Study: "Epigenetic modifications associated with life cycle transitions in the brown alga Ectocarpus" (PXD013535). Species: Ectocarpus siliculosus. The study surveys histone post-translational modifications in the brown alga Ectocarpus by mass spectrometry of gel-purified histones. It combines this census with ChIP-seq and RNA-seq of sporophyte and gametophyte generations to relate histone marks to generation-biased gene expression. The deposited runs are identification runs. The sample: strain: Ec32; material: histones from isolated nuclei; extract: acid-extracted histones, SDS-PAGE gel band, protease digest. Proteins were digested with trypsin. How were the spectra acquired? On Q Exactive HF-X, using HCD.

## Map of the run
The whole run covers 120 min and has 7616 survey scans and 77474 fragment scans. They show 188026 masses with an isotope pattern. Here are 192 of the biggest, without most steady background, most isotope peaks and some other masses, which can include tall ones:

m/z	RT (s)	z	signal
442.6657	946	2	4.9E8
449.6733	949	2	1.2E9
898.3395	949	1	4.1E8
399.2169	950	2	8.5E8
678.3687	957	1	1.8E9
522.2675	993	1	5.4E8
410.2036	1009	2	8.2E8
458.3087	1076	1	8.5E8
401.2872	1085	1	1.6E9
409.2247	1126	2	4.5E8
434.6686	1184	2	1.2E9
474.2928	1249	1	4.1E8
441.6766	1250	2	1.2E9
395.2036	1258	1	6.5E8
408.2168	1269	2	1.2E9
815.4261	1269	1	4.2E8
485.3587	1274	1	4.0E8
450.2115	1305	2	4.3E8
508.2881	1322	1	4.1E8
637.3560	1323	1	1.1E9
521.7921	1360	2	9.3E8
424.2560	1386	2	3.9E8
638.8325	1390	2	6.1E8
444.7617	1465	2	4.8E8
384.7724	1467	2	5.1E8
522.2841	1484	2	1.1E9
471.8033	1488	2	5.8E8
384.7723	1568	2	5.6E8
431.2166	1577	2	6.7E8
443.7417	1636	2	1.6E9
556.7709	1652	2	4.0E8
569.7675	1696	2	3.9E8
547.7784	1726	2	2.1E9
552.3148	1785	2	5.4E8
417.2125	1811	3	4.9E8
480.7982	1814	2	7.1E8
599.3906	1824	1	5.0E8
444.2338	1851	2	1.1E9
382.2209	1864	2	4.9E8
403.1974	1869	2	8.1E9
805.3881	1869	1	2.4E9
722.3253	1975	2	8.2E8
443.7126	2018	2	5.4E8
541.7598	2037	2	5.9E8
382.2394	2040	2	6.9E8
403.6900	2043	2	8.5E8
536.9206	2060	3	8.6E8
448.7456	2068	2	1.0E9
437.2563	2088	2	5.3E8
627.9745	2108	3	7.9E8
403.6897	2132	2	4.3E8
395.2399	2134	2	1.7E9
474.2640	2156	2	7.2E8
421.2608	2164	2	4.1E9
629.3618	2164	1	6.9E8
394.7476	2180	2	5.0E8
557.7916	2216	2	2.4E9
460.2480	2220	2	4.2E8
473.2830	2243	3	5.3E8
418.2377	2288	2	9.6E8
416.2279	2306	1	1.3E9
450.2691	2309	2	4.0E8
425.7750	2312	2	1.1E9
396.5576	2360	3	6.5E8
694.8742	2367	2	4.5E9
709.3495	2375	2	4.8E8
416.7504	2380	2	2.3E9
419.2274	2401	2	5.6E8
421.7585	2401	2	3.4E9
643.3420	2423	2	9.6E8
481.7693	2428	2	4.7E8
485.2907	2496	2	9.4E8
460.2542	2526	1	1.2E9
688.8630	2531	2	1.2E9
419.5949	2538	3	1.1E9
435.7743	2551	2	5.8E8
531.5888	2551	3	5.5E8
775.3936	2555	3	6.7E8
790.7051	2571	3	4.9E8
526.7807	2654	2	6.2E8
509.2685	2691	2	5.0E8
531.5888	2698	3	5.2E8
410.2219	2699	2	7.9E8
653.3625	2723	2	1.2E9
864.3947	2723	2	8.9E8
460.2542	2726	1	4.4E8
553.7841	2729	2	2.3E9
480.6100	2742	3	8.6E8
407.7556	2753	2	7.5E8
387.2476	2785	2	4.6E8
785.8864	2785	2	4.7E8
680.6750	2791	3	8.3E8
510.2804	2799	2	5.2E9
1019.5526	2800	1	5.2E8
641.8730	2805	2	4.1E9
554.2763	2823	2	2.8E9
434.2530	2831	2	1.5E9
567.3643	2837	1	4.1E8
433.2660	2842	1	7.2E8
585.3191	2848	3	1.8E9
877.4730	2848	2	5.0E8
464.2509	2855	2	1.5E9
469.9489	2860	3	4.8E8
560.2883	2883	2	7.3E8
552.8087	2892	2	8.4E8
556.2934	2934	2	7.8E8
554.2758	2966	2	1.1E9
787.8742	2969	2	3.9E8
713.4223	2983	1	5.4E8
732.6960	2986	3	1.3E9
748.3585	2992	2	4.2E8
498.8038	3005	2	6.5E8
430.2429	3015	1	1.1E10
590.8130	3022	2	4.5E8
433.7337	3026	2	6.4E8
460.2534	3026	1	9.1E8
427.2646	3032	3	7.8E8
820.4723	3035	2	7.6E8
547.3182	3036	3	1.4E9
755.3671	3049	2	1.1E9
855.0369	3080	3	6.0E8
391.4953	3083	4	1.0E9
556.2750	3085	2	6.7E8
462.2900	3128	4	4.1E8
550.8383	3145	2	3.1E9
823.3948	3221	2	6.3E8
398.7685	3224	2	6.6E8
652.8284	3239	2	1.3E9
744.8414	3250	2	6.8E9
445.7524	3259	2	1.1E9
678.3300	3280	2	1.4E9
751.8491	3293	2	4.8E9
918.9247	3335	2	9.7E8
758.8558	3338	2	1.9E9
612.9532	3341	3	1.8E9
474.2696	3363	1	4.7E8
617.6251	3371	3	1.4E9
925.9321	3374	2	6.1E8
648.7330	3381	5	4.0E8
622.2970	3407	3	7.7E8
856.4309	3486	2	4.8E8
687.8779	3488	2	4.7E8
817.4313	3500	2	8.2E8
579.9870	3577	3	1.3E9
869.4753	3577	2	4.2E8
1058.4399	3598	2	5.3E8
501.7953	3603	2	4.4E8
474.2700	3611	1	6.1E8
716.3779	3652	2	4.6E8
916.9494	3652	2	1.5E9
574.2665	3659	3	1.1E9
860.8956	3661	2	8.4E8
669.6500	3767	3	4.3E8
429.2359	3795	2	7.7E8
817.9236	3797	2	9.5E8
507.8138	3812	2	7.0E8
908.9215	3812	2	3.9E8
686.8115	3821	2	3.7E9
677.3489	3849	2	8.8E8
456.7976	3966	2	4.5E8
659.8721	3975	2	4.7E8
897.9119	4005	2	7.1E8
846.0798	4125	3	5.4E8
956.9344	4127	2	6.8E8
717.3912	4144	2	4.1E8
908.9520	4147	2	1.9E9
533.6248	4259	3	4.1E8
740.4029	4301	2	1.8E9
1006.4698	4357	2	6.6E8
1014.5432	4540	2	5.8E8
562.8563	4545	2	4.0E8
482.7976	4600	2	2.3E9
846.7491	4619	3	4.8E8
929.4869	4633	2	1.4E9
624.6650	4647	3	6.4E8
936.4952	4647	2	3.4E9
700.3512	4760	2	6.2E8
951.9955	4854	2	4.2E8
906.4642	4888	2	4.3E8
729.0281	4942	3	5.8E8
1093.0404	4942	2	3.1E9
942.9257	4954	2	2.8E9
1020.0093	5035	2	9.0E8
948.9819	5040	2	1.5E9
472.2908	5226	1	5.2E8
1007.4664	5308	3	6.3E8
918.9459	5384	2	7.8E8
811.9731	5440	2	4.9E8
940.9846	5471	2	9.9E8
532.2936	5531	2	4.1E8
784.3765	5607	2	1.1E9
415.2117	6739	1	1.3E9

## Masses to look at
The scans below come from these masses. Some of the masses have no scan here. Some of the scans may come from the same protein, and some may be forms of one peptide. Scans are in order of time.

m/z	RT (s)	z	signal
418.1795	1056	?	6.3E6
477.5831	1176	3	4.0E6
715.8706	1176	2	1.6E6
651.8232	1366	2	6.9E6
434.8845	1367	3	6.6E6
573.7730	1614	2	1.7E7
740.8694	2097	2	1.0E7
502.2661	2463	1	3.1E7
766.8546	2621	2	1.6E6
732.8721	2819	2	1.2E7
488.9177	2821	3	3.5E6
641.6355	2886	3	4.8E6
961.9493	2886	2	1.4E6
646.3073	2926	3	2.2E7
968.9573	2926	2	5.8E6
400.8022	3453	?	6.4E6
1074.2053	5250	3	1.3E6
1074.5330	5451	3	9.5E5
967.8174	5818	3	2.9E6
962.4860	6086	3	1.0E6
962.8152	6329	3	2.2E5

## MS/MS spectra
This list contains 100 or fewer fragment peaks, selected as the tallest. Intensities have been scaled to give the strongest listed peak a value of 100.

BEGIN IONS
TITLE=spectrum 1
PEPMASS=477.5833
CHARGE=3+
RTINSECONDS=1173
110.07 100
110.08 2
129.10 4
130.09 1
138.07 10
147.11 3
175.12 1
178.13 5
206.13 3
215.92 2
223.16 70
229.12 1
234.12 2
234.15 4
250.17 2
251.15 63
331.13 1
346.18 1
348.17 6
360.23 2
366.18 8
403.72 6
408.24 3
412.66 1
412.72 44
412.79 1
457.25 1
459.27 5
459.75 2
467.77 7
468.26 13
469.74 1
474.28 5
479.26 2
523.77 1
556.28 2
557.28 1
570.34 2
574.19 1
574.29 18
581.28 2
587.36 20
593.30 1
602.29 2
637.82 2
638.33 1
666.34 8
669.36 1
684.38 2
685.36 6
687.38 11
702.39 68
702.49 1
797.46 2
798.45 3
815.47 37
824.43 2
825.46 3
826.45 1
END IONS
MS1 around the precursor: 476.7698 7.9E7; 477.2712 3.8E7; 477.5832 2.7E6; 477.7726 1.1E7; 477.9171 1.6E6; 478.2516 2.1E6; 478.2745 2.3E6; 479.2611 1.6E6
Putative peptide: VGIDNTEENRRK (85%)
From: fructose-bisphosphate aldolase (FBA1, D7FPZ7)
Assignments: 129.10 = a2 | 130.09 = y1-NH3 | 147.11 = y1 | 523.77 = y8++ | 581.28 = y9++ | 637.82 = y10++ | 666.34 = y11++ | 684.38 = y5-H2O | 685.36 = y5-NH3 | 702.39 = y5
Looks chimeric with: HLDLNGRK (2+, m/z 476.77): 251.15 = b2 | 360.23 = y3 | 366.18 = b3 | 474.28 = y4 | 479.26 = b4 | 587.36 = y5 | 815.47 = y7

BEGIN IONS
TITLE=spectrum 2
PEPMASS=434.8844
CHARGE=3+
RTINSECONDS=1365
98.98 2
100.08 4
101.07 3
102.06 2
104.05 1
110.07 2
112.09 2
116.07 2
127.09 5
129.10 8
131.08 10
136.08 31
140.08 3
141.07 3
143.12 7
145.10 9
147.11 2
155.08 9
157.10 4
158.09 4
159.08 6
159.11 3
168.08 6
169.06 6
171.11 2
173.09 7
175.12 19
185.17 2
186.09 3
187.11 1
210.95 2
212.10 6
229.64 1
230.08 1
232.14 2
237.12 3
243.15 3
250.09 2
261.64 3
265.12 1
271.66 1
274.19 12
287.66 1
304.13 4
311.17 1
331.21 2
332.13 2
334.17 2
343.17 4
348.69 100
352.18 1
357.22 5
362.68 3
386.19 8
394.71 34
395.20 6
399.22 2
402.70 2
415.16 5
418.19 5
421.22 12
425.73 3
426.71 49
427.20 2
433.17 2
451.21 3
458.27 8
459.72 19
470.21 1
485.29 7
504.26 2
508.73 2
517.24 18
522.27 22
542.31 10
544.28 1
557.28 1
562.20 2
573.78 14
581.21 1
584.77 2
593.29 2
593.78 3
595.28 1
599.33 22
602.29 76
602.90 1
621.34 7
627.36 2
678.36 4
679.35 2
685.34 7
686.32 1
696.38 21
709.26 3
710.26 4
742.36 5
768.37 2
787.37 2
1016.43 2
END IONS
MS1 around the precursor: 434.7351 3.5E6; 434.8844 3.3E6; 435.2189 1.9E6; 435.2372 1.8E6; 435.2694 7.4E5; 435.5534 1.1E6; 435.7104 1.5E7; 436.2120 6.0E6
Compared with scan 1, this peptide measures about 128.10 Da lighter. Moved by the same mass, divided by the ion's charge: that scan's y8++ to 459.72 (y7++ here), y9++ to 517.24 (y8++ here), y10++ to 573.78 (y9++ here), y11++ to 602.29 (y10++ here).
Putative peptide: VGIDNTEENRR (99%)
From: fructose-bisphosphate aldolase (FBA1, D7FPZ7)
Assignments: 102.06 = immonium E | 112.09 = immonium R-NH3 | 129.10 = a2 | 157.10 = b2 | 158.09 = y1-NH3 | 175.12 = y1 | 287.66 = y4++ | 343.17 = y5-H2O++ | 352.18 = y5++ | 402.70 = y6++ | 451.21 = y7-NH3++ | 459.72 = y7++ | 508.73 = y8-NH3++ | 517.24 = y8++ | 557.28 = y4-NH3 | 573.78 = y9++ | 593.29 = y10-H2O++ | 593.78 = y10-NH3++ | 602.29 = y10++ | 685.34 = y5-H2O | 686.32 = y5-NH3 | 787.37 = y6-NH3
Looks chimeric with: ATPGGPGVGR (2+, m/z 434.74): 173.09 = b2 | 232.14 = y2 | 331.21 = y3 | 485.29 = y5 | 542.31 = y6 | 599.33 = y7 | 696.38 = y8

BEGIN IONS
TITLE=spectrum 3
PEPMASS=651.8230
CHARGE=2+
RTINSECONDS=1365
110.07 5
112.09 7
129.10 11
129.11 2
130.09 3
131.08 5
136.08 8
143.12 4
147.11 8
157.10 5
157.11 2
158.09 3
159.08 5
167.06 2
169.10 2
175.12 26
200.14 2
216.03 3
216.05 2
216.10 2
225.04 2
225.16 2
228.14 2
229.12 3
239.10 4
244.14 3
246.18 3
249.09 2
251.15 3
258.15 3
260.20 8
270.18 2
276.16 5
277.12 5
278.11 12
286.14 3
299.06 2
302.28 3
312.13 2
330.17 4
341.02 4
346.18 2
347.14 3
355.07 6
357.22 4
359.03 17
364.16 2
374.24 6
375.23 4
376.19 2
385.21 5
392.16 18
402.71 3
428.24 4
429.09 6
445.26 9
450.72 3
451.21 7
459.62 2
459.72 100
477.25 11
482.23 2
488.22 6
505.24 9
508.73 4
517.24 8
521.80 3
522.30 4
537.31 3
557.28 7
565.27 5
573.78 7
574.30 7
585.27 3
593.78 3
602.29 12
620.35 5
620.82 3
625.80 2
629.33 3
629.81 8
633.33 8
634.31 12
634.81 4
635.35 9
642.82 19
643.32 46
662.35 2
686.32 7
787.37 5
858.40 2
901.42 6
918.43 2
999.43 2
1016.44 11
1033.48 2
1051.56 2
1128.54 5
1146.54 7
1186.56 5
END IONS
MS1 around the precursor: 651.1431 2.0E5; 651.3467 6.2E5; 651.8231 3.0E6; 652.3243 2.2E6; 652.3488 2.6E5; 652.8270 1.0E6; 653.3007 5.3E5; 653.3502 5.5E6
The same neutral mass as scan 2, in a different charge state and at about the same time. Recurring here: scan 2's b2, y1, y6++, y7++, y8++, y9++ and y10++.
Putative peptide: VGIDNTEENRR (99%)
From: fructose-bisphosphate aldolase (FBA1, D7FPZ7)
Assignments: 112.09 = immonium R-NH3 | 129.10 = a2 | 129.11 = immonium R | 157.10 = b2 | 157.11 = y1-H2O | 158.09 = y1-NH3 | 175.12 = y1 | 216.10 = int. NT | 229.12 = int. ID | 270.18 = b3 | 286.14 = int. GID | 357.22 = a4 | 385.21 = b4 | 402.71 = y6++ | 428.24 = y3-NH3 | 445.26 = y3 | 450.72 = y7-H2O++ | 451.21 = y7-NH3++ | 459.72 = y7++ | 482.23 = b5-NH3 | 508.73 = y8-NH3++ | 517.24 = y8++ | 557.28 = y4-NH3 | 565.27 = y9-NH3++ | 573.78 = y9++ | 574.30 = y4 | 593.78 = y10-NH3++ | 602.29 = y10++ | 642.82 = precursor-H2O++ | 643.32 = precursor-NH3++ | 686.32 = y5-NH3 | 787.37 = y6-NH3 | 858.40 = b8 | 901.42 = y7-NH3 | 918.43 = y7 | 1016.44 = y8-NH3 | 1033.48 = y8 | 1128.54 = b10 | 1146.54 = y9 | 1186.56 = y10-NH3

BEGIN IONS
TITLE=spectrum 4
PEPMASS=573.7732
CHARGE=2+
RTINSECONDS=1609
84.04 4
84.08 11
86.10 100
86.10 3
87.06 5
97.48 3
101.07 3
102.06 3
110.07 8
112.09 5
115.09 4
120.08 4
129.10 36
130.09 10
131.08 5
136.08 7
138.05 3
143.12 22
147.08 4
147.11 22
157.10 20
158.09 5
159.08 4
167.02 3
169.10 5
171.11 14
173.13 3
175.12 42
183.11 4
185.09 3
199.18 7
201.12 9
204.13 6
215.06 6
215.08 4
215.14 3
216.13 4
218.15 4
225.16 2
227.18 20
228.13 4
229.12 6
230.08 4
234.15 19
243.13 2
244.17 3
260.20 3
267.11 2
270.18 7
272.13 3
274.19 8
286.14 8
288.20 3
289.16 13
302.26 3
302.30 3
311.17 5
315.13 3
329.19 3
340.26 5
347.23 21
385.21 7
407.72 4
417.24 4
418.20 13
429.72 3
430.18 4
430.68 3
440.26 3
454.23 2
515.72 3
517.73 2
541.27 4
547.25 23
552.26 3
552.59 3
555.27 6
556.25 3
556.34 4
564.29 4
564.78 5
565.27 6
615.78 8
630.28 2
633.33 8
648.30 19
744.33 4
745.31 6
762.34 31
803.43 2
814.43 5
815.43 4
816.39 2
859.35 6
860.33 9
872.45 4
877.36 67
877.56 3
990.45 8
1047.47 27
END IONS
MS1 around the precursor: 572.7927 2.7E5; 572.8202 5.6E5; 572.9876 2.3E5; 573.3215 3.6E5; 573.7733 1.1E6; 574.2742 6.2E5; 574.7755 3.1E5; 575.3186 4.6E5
Compared with scan 3, the neutral mass is about 156.10 Da lighter. Recurring here: scan 3's b2, b3, b4 and y1. Moved by the same mass: that scan's y3 to 289.16 (y2 here), y4 to 418.20 (y3 here), y7 to 762.34 (y6 here), y8 to 877.36 (y7 here), y9 to 990.45 (y8 here).
Putative peptide: VGIDNTEENR (99%)
From: fructose-bisphosphate aldolase (FBA1, D7FPZ7)
Assignments: 84.04 = immonium E-H2O | 86.10 = immonium L/I | 87.06 = immonium N | 102.06 = immonium E | 112.09 = immonium R-NH3 | 129.10 = a2 | 143.12 = int. GI-CO | 157.10 = b2 | 158.09 = y1-NH3 | 171.11 = int. GI | 175.12 = y1 | 201.12 = int. ID-CO | 229.12 = int. ID | 230.08 = int. DN | 270.18 = b3 | 272.13 = y2-NH3 | 286.14 = int. GID | 289.16 = y2 | 385.21 = b4 | 418.20 = y3 | 430.18 = y7-H2O++ | 430.68 = y7-NH3++ | 515.72 = y9-NH3++ | 547.25 = y4 | 630.28 = y5-H2O | 648.30 = y5 | 744.33 = y6-H2O | 745.31 = y6-NH3 | 762.34 = y6 | 859.35 = y7-H2O | 877.36 = y7 | 990.45 = y8 | 1047.47 = y9

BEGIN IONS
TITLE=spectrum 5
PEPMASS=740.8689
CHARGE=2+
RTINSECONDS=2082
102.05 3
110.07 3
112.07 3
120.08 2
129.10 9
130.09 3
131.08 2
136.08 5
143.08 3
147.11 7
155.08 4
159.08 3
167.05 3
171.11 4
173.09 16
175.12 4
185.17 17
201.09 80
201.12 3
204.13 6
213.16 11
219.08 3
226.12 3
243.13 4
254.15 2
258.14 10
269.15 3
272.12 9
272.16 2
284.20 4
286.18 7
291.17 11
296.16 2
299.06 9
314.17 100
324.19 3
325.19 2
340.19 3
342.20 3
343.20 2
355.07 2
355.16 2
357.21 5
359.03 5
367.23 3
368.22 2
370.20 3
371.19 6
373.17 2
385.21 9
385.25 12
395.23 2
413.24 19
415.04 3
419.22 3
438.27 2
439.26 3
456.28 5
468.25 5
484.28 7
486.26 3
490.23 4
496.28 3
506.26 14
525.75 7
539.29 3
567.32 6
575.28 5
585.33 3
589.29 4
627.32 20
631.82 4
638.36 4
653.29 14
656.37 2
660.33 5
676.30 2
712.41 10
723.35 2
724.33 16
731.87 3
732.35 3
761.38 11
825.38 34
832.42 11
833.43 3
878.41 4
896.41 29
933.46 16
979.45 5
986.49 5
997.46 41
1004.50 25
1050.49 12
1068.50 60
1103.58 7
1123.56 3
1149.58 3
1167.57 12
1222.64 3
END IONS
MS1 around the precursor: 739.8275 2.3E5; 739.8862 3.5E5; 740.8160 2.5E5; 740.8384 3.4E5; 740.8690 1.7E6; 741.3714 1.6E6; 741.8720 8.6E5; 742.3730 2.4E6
Putative peptide: AELVATATAM(ox)SQSGK (99%)
From: fructose-bisphosphate aldolase (FBA1, D7FPZ7)
Assignments: 102.05 = immonium E | 129.10 = y1-H2O | 130.09 = y1-NH3 | 147.11 = y1 | 171.11 = int. VA | 173.09 = a2 | 185.17 = int. LV-CO | 201.09 = b2 | 204.13 = y2 | 213.16 = int. LV | 219.08 = int. AM(ox) | 243.13 = int. EL | 254.15 = int. VAT-H2O | 272.16 = int. VAT | 284.20 = int. LVA | 286.18 = a3 | 291.17 = y3 | 296.16 = b3-H2O | 314.17 = b3 | 324.19 = int. ELV-H2O | 342.20 = int. ELV | 343.20 = int. VATA | 385.25 = a4 | 395.23 = b4-H2O | 413.24 = b4 | 419.22 = y4 | 456.28 = a5 | 484.28 = b5 | 490.23 = y10-H2O++ | 506.26 = y5 | 525.75 = y11-H2O++ | 567.32 = b6-H2O | 575.28 = y12-H2O++ | 585.33 = b6 | 589.29 = y6-CH4SO | 631.82 = y13-H2O++ | 638.36 = b7-H2O | 653.29 = y6 | 656.37 = b7 | 660.33 = y7-CH4SO | 724.33 = y7 | 731.87 = precursor-H2O++ | 761.38 = y8-CH4SO | 825.38 = y8 | 832.42 = y9-CH4SO | 878.41 = y9-H2O | 896.41 = y9 | 933.46 = y10-CH4SO | 979.45 = y10-H2O | 997.46 = y10 | 1004.50 = y11-CH4SO | 1050.49 = y11-H2O | 1068.50 = y11 | 1167.57 = y12

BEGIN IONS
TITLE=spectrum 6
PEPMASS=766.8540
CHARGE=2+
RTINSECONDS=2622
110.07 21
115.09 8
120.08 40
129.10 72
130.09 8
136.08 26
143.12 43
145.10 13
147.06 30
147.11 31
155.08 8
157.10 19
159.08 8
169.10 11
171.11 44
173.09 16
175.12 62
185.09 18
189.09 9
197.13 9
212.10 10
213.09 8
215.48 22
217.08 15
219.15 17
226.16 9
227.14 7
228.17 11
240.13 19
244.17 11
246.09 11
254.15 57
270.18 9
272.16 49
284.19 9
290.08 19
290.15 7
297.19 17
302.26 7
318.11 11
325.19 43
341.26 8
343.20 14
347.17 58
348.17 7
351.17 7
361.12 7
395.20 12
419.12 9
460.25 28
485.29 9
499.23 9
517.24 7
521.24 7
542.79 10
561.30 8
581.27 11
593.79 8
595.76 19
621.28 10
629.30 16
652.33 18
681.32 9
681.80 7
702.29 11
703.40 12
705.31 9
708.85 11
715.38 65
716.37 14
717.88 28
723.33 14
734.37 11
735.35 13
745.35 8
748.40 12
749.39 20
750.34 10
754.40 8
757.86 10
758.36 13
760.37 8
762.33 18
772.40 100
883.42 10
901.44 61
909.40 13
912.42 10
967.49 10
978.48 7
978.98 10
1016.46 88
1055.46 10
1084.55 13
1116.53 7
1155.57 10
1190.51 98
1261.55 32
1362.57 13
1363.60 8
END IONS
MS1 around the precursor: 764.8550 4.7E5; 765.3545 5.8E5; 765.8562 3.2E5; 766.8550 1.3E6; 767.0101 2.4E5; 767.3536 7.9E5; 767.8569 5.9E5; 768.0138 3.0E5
Putative peptide: GLTAC(pam)DEGPGTIGDR (90%)
From: fructose-bisphosphate aldolase (FBA1, D7FPZ7)
Assignments: 143.12 = a2 | 145.10 = int. TA-CO | 155.08 = int. GP | 159.08 = int. GT | 171.11 = b2 | 173.09 = int. TA | 175.12 = y1 | 212.10 = int. GPG | 244.17 = a3 | 246.09 = int. AC(pam) | 254.15 = b3-H2O | 272.16 = b3 | 290.08 = int. C(pam)D | 290.15 = y2 | 325.19 = b4-H2O | 343.20 = b4 | 347.17 = y3 | 361.12 = int. AC(pam)D | 419.12 = int. C(pam)DE | 460.25 = y4 | 499.23 = b5-H2O | 517.24 = b5 | 561.30 = y5 | 595.76 = y11++ | 681.80 = y13++ | 715.38 = y7 | 757.86 = precursor-H2O++ | 758.36 = precursor-H2O++ isotope | 772.40 = y8 | 883.42 = y9-H2O | 901.44 = y9 | 1016.46 = y10 | 1190.51 = y11 | 1261.55 = y12

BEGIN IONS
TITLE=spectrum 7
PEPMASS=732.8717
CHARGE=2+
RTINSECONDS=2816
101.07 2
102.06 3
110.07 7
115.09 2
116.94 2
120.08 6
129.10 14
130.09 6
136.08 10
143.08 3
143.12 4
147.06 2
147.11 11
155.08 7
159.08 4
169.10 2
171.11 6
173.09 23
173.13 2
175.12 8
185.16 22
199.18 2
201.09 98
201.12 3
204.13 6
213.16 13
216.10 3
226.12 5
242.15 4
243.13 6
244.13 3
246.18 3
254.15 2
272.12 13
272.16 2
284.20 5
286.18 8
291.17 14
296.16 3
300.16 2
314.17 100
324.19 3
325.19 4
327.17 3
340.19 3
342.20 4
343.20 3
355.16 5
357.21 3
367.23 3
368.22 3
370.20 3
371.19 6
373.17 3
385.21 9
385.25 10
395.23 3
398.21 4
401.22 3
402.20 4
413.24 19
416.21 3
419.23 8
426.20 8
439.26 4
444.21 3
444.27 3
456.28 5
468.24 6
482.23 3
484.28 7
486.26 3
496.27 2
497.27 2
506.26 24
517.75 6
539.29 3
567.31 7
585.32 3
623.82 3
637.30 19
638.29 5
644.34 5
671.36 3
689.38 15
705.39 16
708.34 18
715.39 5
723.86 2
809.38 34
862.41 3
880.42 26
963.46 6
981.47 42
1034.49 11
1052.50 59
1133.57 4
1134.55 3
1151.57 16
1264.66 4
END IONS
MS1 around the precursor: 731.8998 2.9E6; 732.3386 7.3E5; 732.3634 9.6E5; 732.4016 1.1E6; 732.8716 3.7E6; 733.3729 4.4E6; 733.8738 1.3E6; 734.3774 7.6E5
Relative to scan 5, this peptide measures about 15.99 Da lighter. The peaks in common include that scan's b4, b5, b6, y1, y2, y3, y4 and y5. Moved by the same mass: scan 5's y6 to 637.30, y7 to 708.34, y8 to 809.38, y9 to 880.42, y10 to 981.47.
Putative peptide: AELVATATAMSQSGK (99%)
From: fructose-bisphosphate aldolase (FBA1, D7FPZ7)
Assignments: 101.07 = immonium Q | 102.06 = immonium E | 129.10 = y1-H2O | 130.09 = y1-NH3 | 143.12 = int. VA-CO | 147.11 = y1 | 171.11 = int. VA | 173.09 = a2 | 185.16 = int. LV-CO | 201.09 = b2 | 204.13 = y2 | 213.16 = int. LV | 216.10 = int. SQ | 226.12 = int. ATA-H2O | 243.13 = int. EL | 244.13 = int. ATA | 272.16 = int. VAT | 284.20 = int. LVA | 286.18 = a3 | 291.17 = y3 | 296.16 = b3-H2O | 314.17 = b3 | 324.19 = int. ELV-H2O | 342.20 = int. ELV | 343.20 = int. VATA | 385.25 = a4 | 395.23 = b4-H2O | 401.22 = y4-H2O | 402.20 = y4-NH3 | 413.24 = b4 | 419.23 = y4 | 456.28 = a5 | 482.23 = y10-H2O++ | 484.28 = b5 | 506.26 = y5 | 517.75 = y11-H2O++ | 567.31 = b6-H2O | 585.32 = b6 | 623.82 = y13-H2O++ | 637.30 = y6 | 708.34 = y7 | 723.86 = precursor-H2O++ | 809.38 = y8 | 862.41 = y9-H2O | 880.42 = y9 | 963.46 = y10-H2O | 981.47 = y10 | 1034.49 = y11-H2O | 1052.50 = y11 | 1133.57 = y12-H2O | 1134.55 = y12-NH3 | 1151.57 = y12 | 1264.66 = y13

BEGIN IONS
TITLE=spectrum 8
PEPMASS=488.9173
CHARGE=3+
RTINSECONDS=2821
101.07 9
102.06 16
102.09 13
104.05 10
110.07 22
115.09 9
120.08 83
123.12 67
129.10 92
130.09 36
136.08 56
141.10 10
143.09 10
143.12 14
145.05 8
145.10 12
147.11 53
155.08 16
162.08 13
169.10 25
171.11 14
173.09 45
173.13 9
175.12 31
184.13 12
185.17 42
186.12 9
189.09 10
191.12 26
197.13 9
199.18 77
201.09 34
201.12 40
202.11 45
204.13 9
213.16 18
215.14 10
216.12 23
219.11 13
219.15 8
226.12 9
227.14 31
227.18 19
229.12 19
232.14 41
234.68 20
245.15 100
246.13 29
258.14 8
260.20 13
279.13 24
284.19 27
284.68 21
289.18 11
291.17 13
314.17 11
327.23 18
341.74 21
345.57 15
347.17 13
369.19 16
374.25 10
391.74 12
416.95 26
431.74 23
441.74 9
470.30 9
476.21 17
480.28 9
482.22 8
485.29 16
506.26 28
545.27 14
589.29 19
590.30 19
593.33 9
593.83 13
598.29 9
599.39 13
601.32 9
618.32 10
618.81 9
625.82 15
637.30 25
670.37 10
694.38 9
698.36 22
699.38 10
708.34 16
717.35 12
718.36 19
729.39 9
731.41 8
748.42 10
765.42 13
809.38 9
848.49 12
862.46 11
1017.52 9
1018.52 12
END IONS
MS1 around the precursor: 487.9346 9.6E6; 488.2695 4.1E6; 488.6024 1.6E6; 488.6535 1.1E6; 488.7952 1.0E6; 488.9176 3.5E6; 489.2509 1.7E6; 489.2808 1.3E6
Same neutral mass as scan 7, in a different charge state and at about the same time. The peaks in common include that scan's b3, y1, y2, y3, y5, y6, y7 and y8.
Putative peptide: AELVATATAMSQSGK (90%)
From: fructose-bisphosphate aldolase (FBA1, D7FPZ7)
Assignments: 101.07 = immonium Q | 102.06 = immonium E | 104.05 = immonium M | 129.10 = y1-H2O | 130.09 = y1-NH3 | 147.11 = y1 | 173.09 = a2 | 186.12 = y2-H2O | 201.09 = b2 | 204.13 = y2 | 291.17 = y3 | 314.17 = b3 | 506.26 = y5 | 637.30 = y6 | 708.34 = y7 | 809.38 = y8

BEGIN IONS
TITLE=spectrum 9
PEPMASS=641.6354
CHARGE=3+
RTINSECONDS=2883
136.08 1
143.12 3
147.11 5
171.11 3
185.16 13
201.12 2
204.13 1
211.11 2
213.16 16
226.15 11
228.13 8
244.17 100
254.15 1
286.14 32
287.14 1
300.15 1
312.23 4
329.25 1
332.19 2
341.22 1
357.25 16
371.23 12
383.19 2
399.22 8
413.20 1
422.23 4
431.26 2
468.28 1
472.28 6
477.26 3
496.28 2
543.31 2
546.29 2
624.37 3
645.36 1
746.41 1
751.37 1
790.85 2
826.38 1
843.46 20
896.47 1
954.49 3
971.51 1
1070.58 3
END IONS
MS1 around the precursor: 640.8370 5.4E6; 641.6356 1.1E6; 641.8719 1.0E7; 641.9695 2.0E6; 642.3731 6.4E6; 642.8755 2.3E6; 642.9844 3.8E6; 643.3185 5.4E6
Putative peptide: GLTAC(cam)DEGPGTIGDRFEK (90%)
From: fructose-bisphosphate aldolase (FBA1, D7FPZ7)
Assignments: 143.12 = a2 | 147.11 = y1 | 171.11 = b2 | 244.17 = a3 | 254.15 = b3-H2O | 286.14 = int. IGD | 751.37 = y6 | 790.85 = y14++ | 826.38 = y15++
Looks chimeric with: VIVQPTVDVQGK (2+, m/z 641.87): 204.13 = y2 | 213.16 = b2 | 312.23 = b3 | 332.19 = y3 | 431.26 = y4 | 546.29 = y5 | 645.36 = y6 | 746.41 = y7 | 843.46 = y8 | 971.51 = y9 | 1070.58 = y10

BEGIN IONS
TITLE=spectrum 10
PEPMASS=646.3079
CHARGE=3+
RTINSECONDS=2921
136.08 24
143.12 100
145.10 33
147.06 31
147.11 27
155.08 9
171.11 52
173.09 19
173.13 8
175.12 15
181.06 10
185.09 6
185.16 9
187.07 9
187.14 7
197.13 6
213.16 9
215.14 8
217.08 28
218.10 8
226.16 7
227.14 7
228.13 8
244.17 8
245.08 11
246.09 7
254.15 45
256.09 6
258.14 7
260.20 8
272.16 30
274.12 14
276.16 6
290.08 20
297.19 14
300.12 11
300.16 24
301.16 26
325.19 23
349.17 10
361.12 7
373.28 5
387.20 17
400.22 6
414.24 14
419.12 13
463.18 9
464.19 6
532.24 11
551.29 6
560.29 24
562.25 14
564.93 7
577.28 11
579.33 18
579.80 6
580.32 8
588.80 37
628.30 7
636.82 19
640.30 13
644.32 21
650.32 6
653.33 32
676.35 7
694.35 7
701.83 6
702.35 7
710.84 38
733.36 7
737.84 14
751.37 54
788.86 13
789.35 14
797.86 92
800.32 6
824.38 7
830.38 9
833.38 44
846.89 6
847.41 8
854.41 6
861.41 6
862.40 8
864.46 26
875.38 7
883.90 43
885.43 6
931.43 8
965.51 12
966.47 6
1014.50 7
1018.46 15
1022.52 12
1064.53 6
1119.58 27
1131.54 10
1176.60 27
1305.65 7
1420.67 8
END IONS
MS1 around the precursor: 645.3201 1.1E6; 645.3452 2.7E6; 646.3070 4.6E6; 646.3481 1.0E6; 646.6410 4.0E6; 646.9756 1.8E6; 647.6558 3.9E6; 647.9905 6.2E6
Compared with scan 9, the neutral mass is about 14.02 Da heavier. The peaks in common include that scan's b2, y1 and y6. Moved by the same mass, divided by the ion's charge: that scan's y14++ to 797.86, y15++ to 833.38.
Putative peptide: GLTAC(pam)DEGPGTIGDRFEK (90%)
From: fructose-bisphosphate aldolase (FBA1, D7FPZ7)
Assignments: 143.12 = a2 | 145.10 = int. TA-CO | 147.11 = y1 | 155.08 = int. GP | 171.11 = b2 | 173.09 = int. TA | 187.07 = int. EG | 187.14 = int. LT-CO | 197.13 = int. LT-H2O | 215.14 = int. LT | 217.08 = int. DE-CO | 218.10 = int. AC(pam)-CO | 244.17 = a3 | 245.08 = int. DE | 246.09 = int. AC(pam) | 254.15 = b3-H2O | 258.14 = y2-H2O | 272.16 = b3 | 276.16 = y2 | 290.08 = int. C(pam)D | 325.19 = b4-H2O | 361.12 = int. AC(pam)D | 419.12 = int. C(pam)DE | 551.29 = y10-H2O++ | 560.29 = y10++ | 579.33 = y4 | 579.80 = y11-H2O++ | 588.80 = y11++ | 640.30 = precursor-H2O+++ | 644.32 = y12-H2O++ | 653.33 = y12++ | 694.35 = y5 | 701.83 = y13-H2O++ | 710.84 = y13++ | 733.36 = y6-H2O | 751.37 = y6 | 788.86 = y14-H2O++ | 789.35 = y14-NH3++ | 797.86 = y14++ | 800.32 = b8-H2O | 824.38 = y15-H2O++ | 833.38 = y15++ | 864.46 = y7 | 875.38 = y16-NH3++ | 883.90 = y16++ | 965.51 = y8 | 1022.52 = y9 | 1119.58 = y10 | 1176.60 = y11 | 1305.65 = y12 | 1420.67 = y13

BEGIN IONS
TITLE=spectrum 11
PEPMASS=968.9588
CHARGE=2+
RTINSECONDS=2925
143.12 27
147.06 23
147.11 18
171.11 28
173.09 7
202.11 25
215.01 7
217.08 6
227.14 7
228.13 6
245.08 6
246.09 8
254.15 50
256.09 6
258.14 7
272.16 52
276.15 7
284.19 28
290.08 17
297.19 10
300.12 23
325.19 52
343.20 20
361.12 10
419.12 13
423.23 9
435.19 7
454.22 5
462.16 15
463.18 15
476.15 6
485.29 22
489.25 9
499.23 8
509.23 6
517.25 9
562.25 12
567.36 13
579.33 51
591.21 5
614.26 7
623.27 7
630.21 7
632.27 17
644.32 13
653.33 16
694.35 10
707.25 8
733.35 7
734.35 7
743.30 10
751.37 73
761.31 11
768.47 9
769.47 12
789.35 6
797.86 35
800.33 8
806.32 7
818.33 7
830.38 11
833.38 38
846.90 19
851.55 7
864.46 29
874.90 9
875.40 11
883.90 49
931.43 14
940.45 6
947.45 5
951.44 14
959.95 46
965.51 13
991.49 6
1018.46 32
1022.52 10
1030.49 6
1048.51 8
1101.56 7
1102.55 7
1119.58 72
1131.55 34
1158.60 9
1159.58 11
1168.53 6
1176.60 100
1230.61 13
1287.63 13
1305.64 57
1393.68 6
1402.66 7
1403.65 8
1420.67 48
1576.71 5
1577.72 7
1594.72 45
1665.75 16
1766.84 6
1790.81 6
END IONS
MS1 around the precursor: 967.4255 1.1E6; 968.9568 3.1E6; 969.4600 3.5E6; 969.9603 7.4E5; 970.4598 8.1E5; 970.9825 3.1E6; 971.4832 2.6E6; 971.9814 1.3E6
Same neutral mass as scan 10, in a different charge state and at about the same time. Shared peaks include scan 10's y10, y11, y12, y12++, y13, y14++, y15++ and y16++.
Putative peptide: GLTAC(pam)DEGPGTIGDRFEK (90%)
From: fructose-bisphosphate aldolase (FBA1, D7FPZ7)
Assignments: 143.12 = a2 | 147.11 = y1 | 171.11 = b2 | 173.09 = int. TA | 217.08 = int. DE-CO | 245.08 = int. DE | 246.09 = int. AC(pam) | 254.15 = b3-H2O | 258.14 = y2-H2O | 272.16 = b3 | 276.15 = y2 | 290.08 = int. C(pam)D | 325.19 = b4-H2O | 343.20 = b4 | 361.12 = int. AC(pam)D | 419.12 = int. C(pam)DE | 423.23 = y3 | 462.16 = int. TAC(pam)D | 476.15 = int. C(pam)DEG | 489.25 = a5 | 499.23 = b5-H2O | 517.25 = b5 | 579.33 = y4 | 614.26 = b6-H2O | 632.27 = b6 | 644.32 = y12-H2O++ | 653.33 = y12++ | 694.35 = y5 | 734.35 = y6-NH3 | 743.30 = b7-H2O | 751.37 = y6 | 761.31 = b7 | 789.35 = y14-NH3++ | 797.86 = y14++ | 800.33 = b8-H2O | 818.33 = b8 | 833.38 = y15++ | 864.46 = y7 | 874.90 = y16-H2O++ | 875.40 = y16-NH3++ | 883.90 = y16++ | 940.45 = y17++ | 959.95 = precursor-H2O++ | 965.51 = y8 | 1022.52 = y9 | 1101.56 = y10-H2O | 1102.55 = y10-NH3 | 1119.58 = y10 | 1158.60 = y11-H2O | 1159.58 = y11-NH3 | 1168.53 = b12-H2O | 1176.60 = y11 | 1287.63 = y12-H2O | 1305.64 = y12 | 1402.66 = y13-H2O | 1403.65 = y13-NH3 | 1420.67 = y13 | 1576.71 = y14-H2O | 1577.72 = y14-H2O isotope | 1594.72 = y14 | 1665.75 = y15 | 1790.81 = b17

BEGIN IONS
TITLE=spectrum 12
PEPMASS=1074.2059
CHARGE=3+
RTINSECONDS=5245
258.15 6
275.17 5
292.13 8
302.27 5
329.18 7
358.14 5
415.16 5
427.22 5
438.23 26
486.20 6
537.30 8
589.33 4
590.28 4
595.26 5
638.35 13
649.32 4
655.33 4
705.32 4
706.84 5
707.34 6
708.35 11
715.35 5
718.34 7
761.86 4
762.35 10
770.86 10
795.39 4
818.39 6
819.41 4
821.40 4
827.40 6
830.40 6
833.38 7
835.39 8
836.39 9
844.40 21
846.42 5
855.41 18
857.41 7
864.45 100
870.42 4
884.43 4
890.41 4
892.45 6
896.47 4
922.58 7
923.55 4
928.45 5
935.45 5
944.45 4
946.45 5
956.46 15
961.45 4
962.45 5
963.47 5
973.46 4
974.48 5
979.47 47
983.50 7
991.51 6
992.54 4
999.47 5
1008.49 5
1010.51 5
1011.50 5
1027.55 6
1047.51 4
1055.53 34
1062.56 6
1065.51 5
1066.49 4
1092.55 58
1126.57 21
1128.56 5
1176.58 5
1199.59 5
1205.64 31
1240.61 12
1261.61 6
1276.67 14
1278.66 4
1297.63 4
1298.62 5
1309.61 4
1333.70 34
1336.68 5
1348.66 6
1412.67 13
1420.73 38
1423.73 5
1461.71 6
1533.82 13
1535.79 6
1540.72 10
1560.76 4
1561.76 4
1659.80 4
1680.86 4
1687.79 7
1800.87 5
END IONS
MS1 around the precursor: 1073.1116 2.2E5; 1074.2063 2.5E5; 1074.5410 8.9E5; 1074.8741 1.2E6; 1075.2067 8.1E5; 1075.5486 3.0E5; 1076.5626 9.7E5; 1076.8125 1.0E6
Putative peptide: YRQM(ox)LFTVANGDQFLSGAILDPETVYQK (99%)
From: fructose-bisphosphate aldolase (FBA1, D7FPZ7)
Assignments: 258.15 = y2-NH3 | 275.17 = y2 | 292.13 = int. YQ | 329.18 = int. LSGA | 358.14 = int. ANGD | 415.16 = int. NGDQ | 427.22 = int. PETV | 438.23 = y3 | 537.30 = y4 | 590.28 = int. PETVY | 595.26 = b4 | 638.35 = y5 | 649.32 = b11++ | 706.84 = b12++ | 707.34 = b12++ isotope | 708.35 = b5 | 718.34 = int. PETVYQ | 761.86 = b13-H2O++ | 762.35 = b13-NH3++ | 770.86 = b13++ | 835.39 = b14-H2O++ | 844.40 = b14++ | 846.42 = y7-H2O | 855.41 = b6 | 864.45 = y7 | 896.47 = y16-NH3++ | 935.45 = b16-H2O++ | 944.45 = b16++ | 956.46 = b7 | 961.45 = y8-H2O | 962.45 = y8-NH3 | 979.47 = y8 | 999.47 = b18-H2O++ | 1008.49 = b18++ | 1055.53 = b8 | 1092.55 = y9 | 1126.57 = b9 | 1205.64 = y10 | 1240.61 = b10 | 1276.67 = y11 | 1297.63 = b11 | 1298.62 = b11 isotope | 1333.70 = y12 | 1348.66 = b12-CH4SO | 1412.67 = b12 | 1420.73 = y13 | 1533.82 = y14 | 1540.72 = b13 | 1659.80 = a14 | 1680.86 = y15 | 1687.79 = b14 | 1800.87 = b15

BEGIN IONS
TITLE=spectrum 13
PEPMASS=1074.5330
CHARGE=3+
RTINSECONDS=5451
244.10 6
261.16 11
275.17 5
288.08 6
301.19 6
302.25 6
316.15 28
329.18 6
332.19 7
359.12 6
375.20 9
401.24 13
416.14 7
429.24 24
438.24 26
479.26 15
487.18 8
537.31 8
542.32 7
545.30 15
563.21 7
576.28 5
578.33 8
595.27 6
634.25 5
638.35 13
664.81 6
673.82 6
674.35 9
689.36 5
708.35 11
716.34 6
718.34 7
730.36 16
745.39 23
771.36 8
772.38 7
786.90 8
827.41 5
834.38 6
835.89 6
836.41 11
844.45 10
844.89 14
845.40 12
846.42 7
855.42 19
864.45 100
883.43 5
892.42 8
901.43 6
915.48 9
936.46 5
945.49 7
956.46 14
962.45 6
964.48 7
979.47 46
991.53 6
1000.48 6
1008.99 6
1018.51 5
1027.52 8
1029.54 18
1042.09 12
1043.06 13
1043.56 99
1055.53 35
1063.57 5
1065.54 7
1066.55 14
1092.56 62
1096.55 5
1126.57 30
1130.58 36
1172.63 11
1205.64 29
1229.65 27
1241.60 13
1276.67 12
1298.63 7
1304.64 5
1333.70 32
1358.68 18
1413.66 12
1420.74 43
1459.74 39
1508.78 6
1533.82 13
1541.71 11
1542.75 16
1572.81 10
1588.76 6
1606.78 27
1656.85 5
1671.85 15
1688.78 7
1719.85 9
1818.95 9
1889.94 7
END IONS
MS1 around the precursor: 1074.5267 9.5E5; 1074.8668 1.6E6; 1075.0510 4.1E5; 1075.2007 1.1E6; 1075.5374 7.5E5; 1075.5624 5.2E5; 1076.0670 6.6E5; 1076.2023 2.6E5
Compared with scan 12, the neutral mass is about 0.98 Da heavier. Shared peaks include scan 12's y7, y8, y9, y10, y11, y12, y13 and y14. Shifted by that mass, divided by the ion's charge: scan 12's b10 to 1241.60, b11 to 1298.63, b12 to 1413.66, b13 to 1541.71, b13++ to 771.36.
Putative peptide: YRQM(ox)LFTVAN(deam)GDQFLSGAILDPETVYQK (99%)
From: fructose-bisphosphate aldolase (FBA1, D7FPZ7)
Assignments: 244.10 = int. DQ | 261.16 = int. LF | 275.17 = y2 | 288.08 = int. N(deam)GD | 329.18 = int. LSGA | 359.12 = int. AN(deam)GD | 375.20 = y6-H2O++ | 416.14 = int. N(deam)GDQ | 438.24 = y3 | 537.31 = y4 | 595.27 = b4 | 638.35 = y5 | 708.35 = b5 | 718.34 = int. PETVYQ | 771.36 = b13++ | 835.89 = b14-H2O++ | 844.89 = b14++ | 855.42 = b6 | 864.45 = y7 | 892.42 = b15-H2O++ | 901.43 = b15++ | 956.46 = b7 | 962.45 = y8-NH3 | 979.47 = y8 | 1000.48 = b18-NH3++ | 1008.99 = b18++ | 1055.53 = b8 | 1092.56 = y9 | 1126.57 = b9 | 1205.64 = y10 | 1241.60 = b10 | 1276.67 = y11 | 1298.63 = b11 | 1333.70 = y12 | 1413.66 = b12 | 1420.74 = y13 | 1533.82 = y14 | 1541.71 = b13 | 1688.78 = b14

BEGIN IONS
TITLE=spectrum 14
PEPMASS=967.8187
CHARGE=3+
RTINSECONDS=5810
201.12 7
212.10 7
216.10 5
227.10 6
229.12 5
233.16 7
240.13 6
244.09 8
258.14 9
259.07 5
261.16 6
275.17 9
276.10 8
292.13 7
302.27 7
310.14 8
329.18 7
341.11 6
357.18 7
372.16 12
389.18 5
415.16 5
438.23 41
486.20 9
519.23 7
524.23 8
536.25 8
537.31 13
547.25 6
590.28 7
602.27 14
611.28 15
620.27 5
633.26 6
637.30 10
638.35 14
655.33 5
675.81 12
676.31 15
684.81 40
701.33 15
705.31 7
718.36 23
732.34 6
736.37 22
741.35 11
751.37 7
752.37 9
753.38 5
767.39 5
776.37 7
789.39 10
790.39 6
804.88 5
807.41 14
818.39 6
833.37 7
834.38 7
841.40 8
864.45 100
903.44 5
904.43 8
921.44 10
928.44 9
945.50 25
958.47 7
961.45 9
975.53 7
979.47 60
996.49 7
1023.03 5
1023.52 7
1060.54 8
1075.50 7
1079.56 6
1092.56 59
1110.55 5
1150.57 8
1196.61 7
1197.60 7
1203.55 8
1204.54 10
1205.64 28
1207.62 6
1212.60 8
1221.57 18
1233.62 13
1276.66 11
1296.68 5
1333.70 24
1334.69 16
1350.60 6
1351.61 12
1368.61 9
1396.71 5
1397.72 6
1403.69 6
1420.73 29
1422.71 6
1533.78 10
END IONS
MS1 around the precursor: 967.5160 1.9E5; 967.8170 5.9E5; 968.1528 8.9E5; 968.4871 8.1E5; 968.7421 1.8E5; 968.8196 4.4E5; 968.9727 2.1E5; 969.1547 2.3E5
Relative to scan 12, the neutral mass is about 319.16 Da lighter. The peaks in common include that scan's y5, y7, y8, y9, y10, y11, y12 and y13. Moved by the same mass: scan 12's b4 to 276.10 (b2 here), b5 to 389.18 (b3 here), b6 to 536.25 (b4 here), b7 to 637.30 (b5 here), b8 to 736.37 (b6 here).
Putative peptide: QM(ox)LFTVANGDQFLSGAILDPETVYQK (99%)
From: fructose-bisphosphate aldolase (FBA1, D7FPZ7)
Assignments: 201.12 = int. TV | 212.10 = b2-CH4SO | 216.10 = int. SGA | 227.10 = int. PE | 229.12 = int. LD | 233.16 = int. LF-CO | 244.09 = int. DQ | 258.14 = y2-NH3 | 259.07 = b2-NH3 | 261.16 = int. LF | 275.17 = y2 | 276.10 = b2 | 292.13 = int. YQ | 329.18 = int. LSGA | 372.16 = b3-NH3 | 389.18 = b3 | 415.16 = int. NGDQ | 438.23 = y3 | 519.23 = b4-NH3 | 536.25 = b4 | 537.31 = y4 | 590.28 = int. PETVY | 620.27 = b5-NH3 | 637.30 = b5 | 638.35 = y5 | 718.36 = b6-H2O | 736.37 = b6 | 767.39 = y6 | 789.39 = b7-H2O | 790.39 = b7-NH3 | 807.41 = b7 | 864.45 = y7 | 903.44 = b8-H2O | 904.43 = b8-NH3 | 921.44 = b8 | 961.45 = b9-NH3 | 979.47 = y8 | 1075.50 = b10-H2O | 1092.56 = y9 | 1203.55 = b11-H2O | 1204.54 = b11-NH3 | 1205.64 = y10 | 1221.57 = b11 | 1276.66 = y11 | 1333.70 = y12 | 1350.60 = b12-H2O | 1351.61 = b12-NH3 | 1368.61 = b12 | 1403.69 = y13-NH3 | 1420.73 = y13

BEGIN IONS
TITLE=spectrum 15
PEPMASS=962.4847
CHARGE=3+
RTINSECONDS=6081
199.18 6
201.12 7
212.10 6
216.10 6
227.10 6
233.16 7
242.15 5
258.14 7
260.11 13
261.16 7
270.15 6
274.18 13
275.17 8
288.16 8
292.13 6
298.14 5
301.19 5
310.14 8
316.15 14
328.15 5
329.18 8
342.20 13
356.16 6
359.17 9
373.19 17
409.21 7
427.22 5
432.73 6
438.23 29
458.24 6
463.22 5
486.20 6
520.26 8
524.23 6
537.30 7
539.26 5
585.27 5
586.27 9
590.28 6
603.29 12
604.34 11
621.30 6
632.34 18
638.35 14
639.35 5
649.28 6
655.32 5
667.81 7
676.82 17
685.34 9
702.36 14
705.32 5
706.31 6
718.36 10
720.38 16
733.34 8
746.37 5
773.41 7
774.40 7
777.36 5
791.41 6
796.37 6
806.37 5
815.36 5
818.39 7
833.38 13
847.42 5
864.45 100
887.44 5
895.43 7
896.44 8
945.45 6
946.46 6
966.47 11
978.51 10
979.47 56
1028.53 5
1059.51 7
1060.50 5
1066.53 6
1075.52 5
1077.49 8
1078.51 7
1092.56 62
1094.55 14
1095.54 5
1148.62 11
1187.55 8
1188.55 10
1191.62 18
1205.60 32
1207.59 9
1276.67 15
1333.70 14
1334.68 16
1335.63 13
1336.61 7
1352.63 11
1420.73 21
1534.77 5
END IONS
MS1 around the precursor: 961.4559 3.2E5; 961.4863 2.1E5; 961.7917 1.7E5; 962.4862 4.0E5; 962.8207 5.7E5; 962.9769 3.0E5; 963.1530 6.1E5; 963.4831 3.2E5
Relative to scan 14, this peptide measures about 16.00 Da lighter. Recurring here: that scan's y4, y5, y7, y8, y9, y11, y12 and y13. Moved by the same mass: that scan's b2 to 260.11, b4 to 520.26, b5 to 621.30, b6 to 720.38, b7 to 791.41.
Putative peptide: QMLFTVANGDQFLSGAILDPETVYQK (99%)
From: fructose-bisphosphate aldolase (FBA1, D7FPZ7)
Assignments: 201.12 = int. TV | 216.10 = int. SGA | 227.10 = int. PE | 233.16 = int. LF-CO | 242.15 = int. GAI | 258.14 = y2-NH3 | 260.11 = b2 | 261.16 = int. LF | 275.17 = y2 | 292.13 = int. YQ | 310.14 = int. PET-H2O | 328.15 = int. PET | 329.18 = int. LSGA | 342.20 = int. ILD | 356.16 = b3-NH3 | 373.19 = b3 | 427.22 = int. PETV | 432.73 = y7++ | 438.23 = y3 | 520.26 = b4 | 537.30 = y4 | 590.28 = int. PETVY | 603.29 = b5-H2O | 621.30 = b5 | 638.35 = y5 | 702.36 = b6-H2O | 720.38 = b6 | 773.41 = b7-H2O | 791.41 = b7 | 847.42 = y7-NH3 | 864.45 = y7 | 887.44 = b8-H2O | 945.45 = b9-NH3 | 946.46 = b9-NH3 isotope | 979.47 = y8 | 1075.52 = y9-NH3 | 1077.49 = b10 | 1092.56 = y9 | 1187.55 = b11-H2O | 1188.55 = b11-NH3 | 1276.67 = y11 | 1333.70 = y12 | 1352.63 = b12 | 1420.73 = y13

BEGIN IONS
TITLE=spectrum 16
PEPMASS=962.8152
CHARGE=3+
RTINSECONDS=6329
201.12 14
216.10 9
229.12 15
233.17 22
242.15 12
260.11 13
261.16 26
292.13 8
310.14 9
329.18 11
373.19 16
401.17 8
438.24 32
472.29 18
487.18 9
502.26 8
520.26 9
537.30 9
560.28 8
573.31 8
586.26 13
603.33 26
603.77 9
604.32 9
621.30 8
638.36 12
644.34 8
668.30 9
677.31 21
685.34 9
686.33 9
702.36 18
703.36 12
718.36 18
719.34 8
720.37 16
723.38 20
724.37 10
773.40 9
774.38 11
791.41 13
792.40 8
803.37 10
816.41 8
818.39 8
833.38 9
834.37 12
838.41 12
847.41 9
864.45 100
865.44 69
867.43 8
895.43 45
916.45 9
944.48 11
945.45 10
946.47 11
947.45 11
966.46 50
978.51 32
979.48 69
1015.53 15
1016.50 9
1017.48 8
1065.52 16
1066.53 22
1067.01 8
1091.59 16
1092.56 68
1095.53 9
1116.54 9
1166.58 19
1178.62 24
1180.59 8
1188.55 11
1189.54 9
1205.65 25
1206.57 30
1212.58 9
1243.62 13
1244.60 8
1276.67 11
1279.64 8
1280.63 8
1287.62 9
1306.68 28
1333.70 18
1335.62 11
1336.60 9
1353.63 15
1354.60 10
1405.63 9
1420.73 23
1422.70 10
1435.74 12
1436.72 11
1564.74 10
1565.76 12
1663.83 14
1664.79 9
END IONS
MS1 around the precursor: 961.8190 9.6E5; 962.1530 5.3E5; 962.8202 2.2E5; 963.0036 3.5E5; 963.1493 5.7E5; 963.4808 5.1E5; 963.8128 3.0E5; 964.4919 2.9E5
Compared with scan 15, the neutral mass is about 0.99 Da heavier. The peaks in common include scan 15's y4, y5, y7, y8, y9, y11, y12 and y13. Moved by the same mass: scan 15's b12 to 1353.63.
Putative peptide: QMLFTVAN(deam)GDQFLSGAILDPETVYQK (70%) or QMLFTVANGDQ(deam)FLSGAILDPETVYQK (20%)
These differ only in where the modification sits.
From: fructose-bisphosphate aldolase (FBA1, D7FPZ7)
Assignments under the best match: 201.12 = int. TV | 216.10 = int. SGA | 229.12 = int. LD | 233.17 = int. LF-CO | 242.15 = int. GAI | 260.11 = b2 | 261.16 = int. LF | 292.13 = int. YQ | 329.18 = int. LSGA | 373.19 = b3 | 438.24 = y3 | 520.26 = b4 | 537.30 = y4 | 603.33 = y10++ | 621.30 = b5 | 638.36 = y5 | 702.36 = b6-H2O | 703.36 = b6-NH3 | 720.37 = b6 | 773.40 = b7-H2O | 774.38 = b7-NH3 | 791.41 = b7 | 847.41 = y7-NH3 | 864.45 = y7 | 945.45 = b9-H2O | 979.48 = y8 | 1092.56 = y9 | 1188.55 = b11-H2O | 1189.54 = b11-NH3 | 1205.65 = y10 | 1206.57 = b11 | 1276.67 = y11 | 1333.70 = y12 | 1335.62 = b12-H2O | 1336.60 = b12-NH3 | 1353.63 = b12 | 1420.73 = y13 | 1663.83 = y15-NH3 | 1664.79 = b16-NH3

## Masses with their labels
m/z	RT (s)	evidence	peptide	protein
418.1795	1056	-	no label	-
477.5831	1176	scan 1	VGIDNTEENRRK	FBA1
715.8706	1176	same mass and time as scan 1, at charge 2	VGIDNTEENRRK	FBA1
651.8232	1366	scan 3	VGIDNTEENRR	FBA1
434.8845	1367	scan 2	VGIDNTEENRR	FBA1
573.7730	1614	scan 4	VGIDNTEENR	FBA1
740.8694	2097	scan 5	AELVATATAM(ox)SQSGK	FBA1
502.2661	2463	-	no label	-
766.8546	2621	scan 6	GLTAC(pam)DEGPGTIGDR	FBA1
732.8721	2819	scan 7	AELVATATAMSQSGK	FBA1
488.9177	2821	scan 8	AELVATATAMSQSGK	FBA1
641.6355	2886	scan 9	GLTAC(cam)DEGPGTIGDRFEK	FBA1
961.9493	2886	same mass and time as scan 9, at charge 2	GLTAC(cam)DEGPGTIGDRFEK	FBA1
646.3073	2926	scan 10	GLTAC(pam)DEGPGTIGDRFEK	FBA1
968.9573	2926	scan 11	GLTAC(pam)DEGPGTIGDRFEK	FBA1
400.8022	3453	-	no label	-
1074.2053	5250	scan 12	YRQM(ox)LFTVANGDQFLSGAILDPETVYQK	FBA1
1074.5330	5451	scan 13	YRQM(ox)LFTVAN(deam)GDQFLSGAILDPETVYQK	FBA1
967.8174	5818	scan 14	QM(ox)LFTVANGDQFLSGAILDPETVYQK	FBA1
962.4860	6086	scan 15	QMLFTVANGDQFLSGAILDPETVYQK	FBA1
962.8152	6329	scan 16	QMLFTVAN(deam)GDQFLSGAILDPETVYQK (site uncertain)	FBA1

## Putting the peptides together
- Scans 1, 2, 3, 4, 5, 6, 7, 8, 9, 10, 11, 12, 13, 14, 15 and 16: 8 peptides of fructose-bisphosphate aldolase (FBA1, D7FPZ7). These scans cover residues 69-141 of its 413 residues.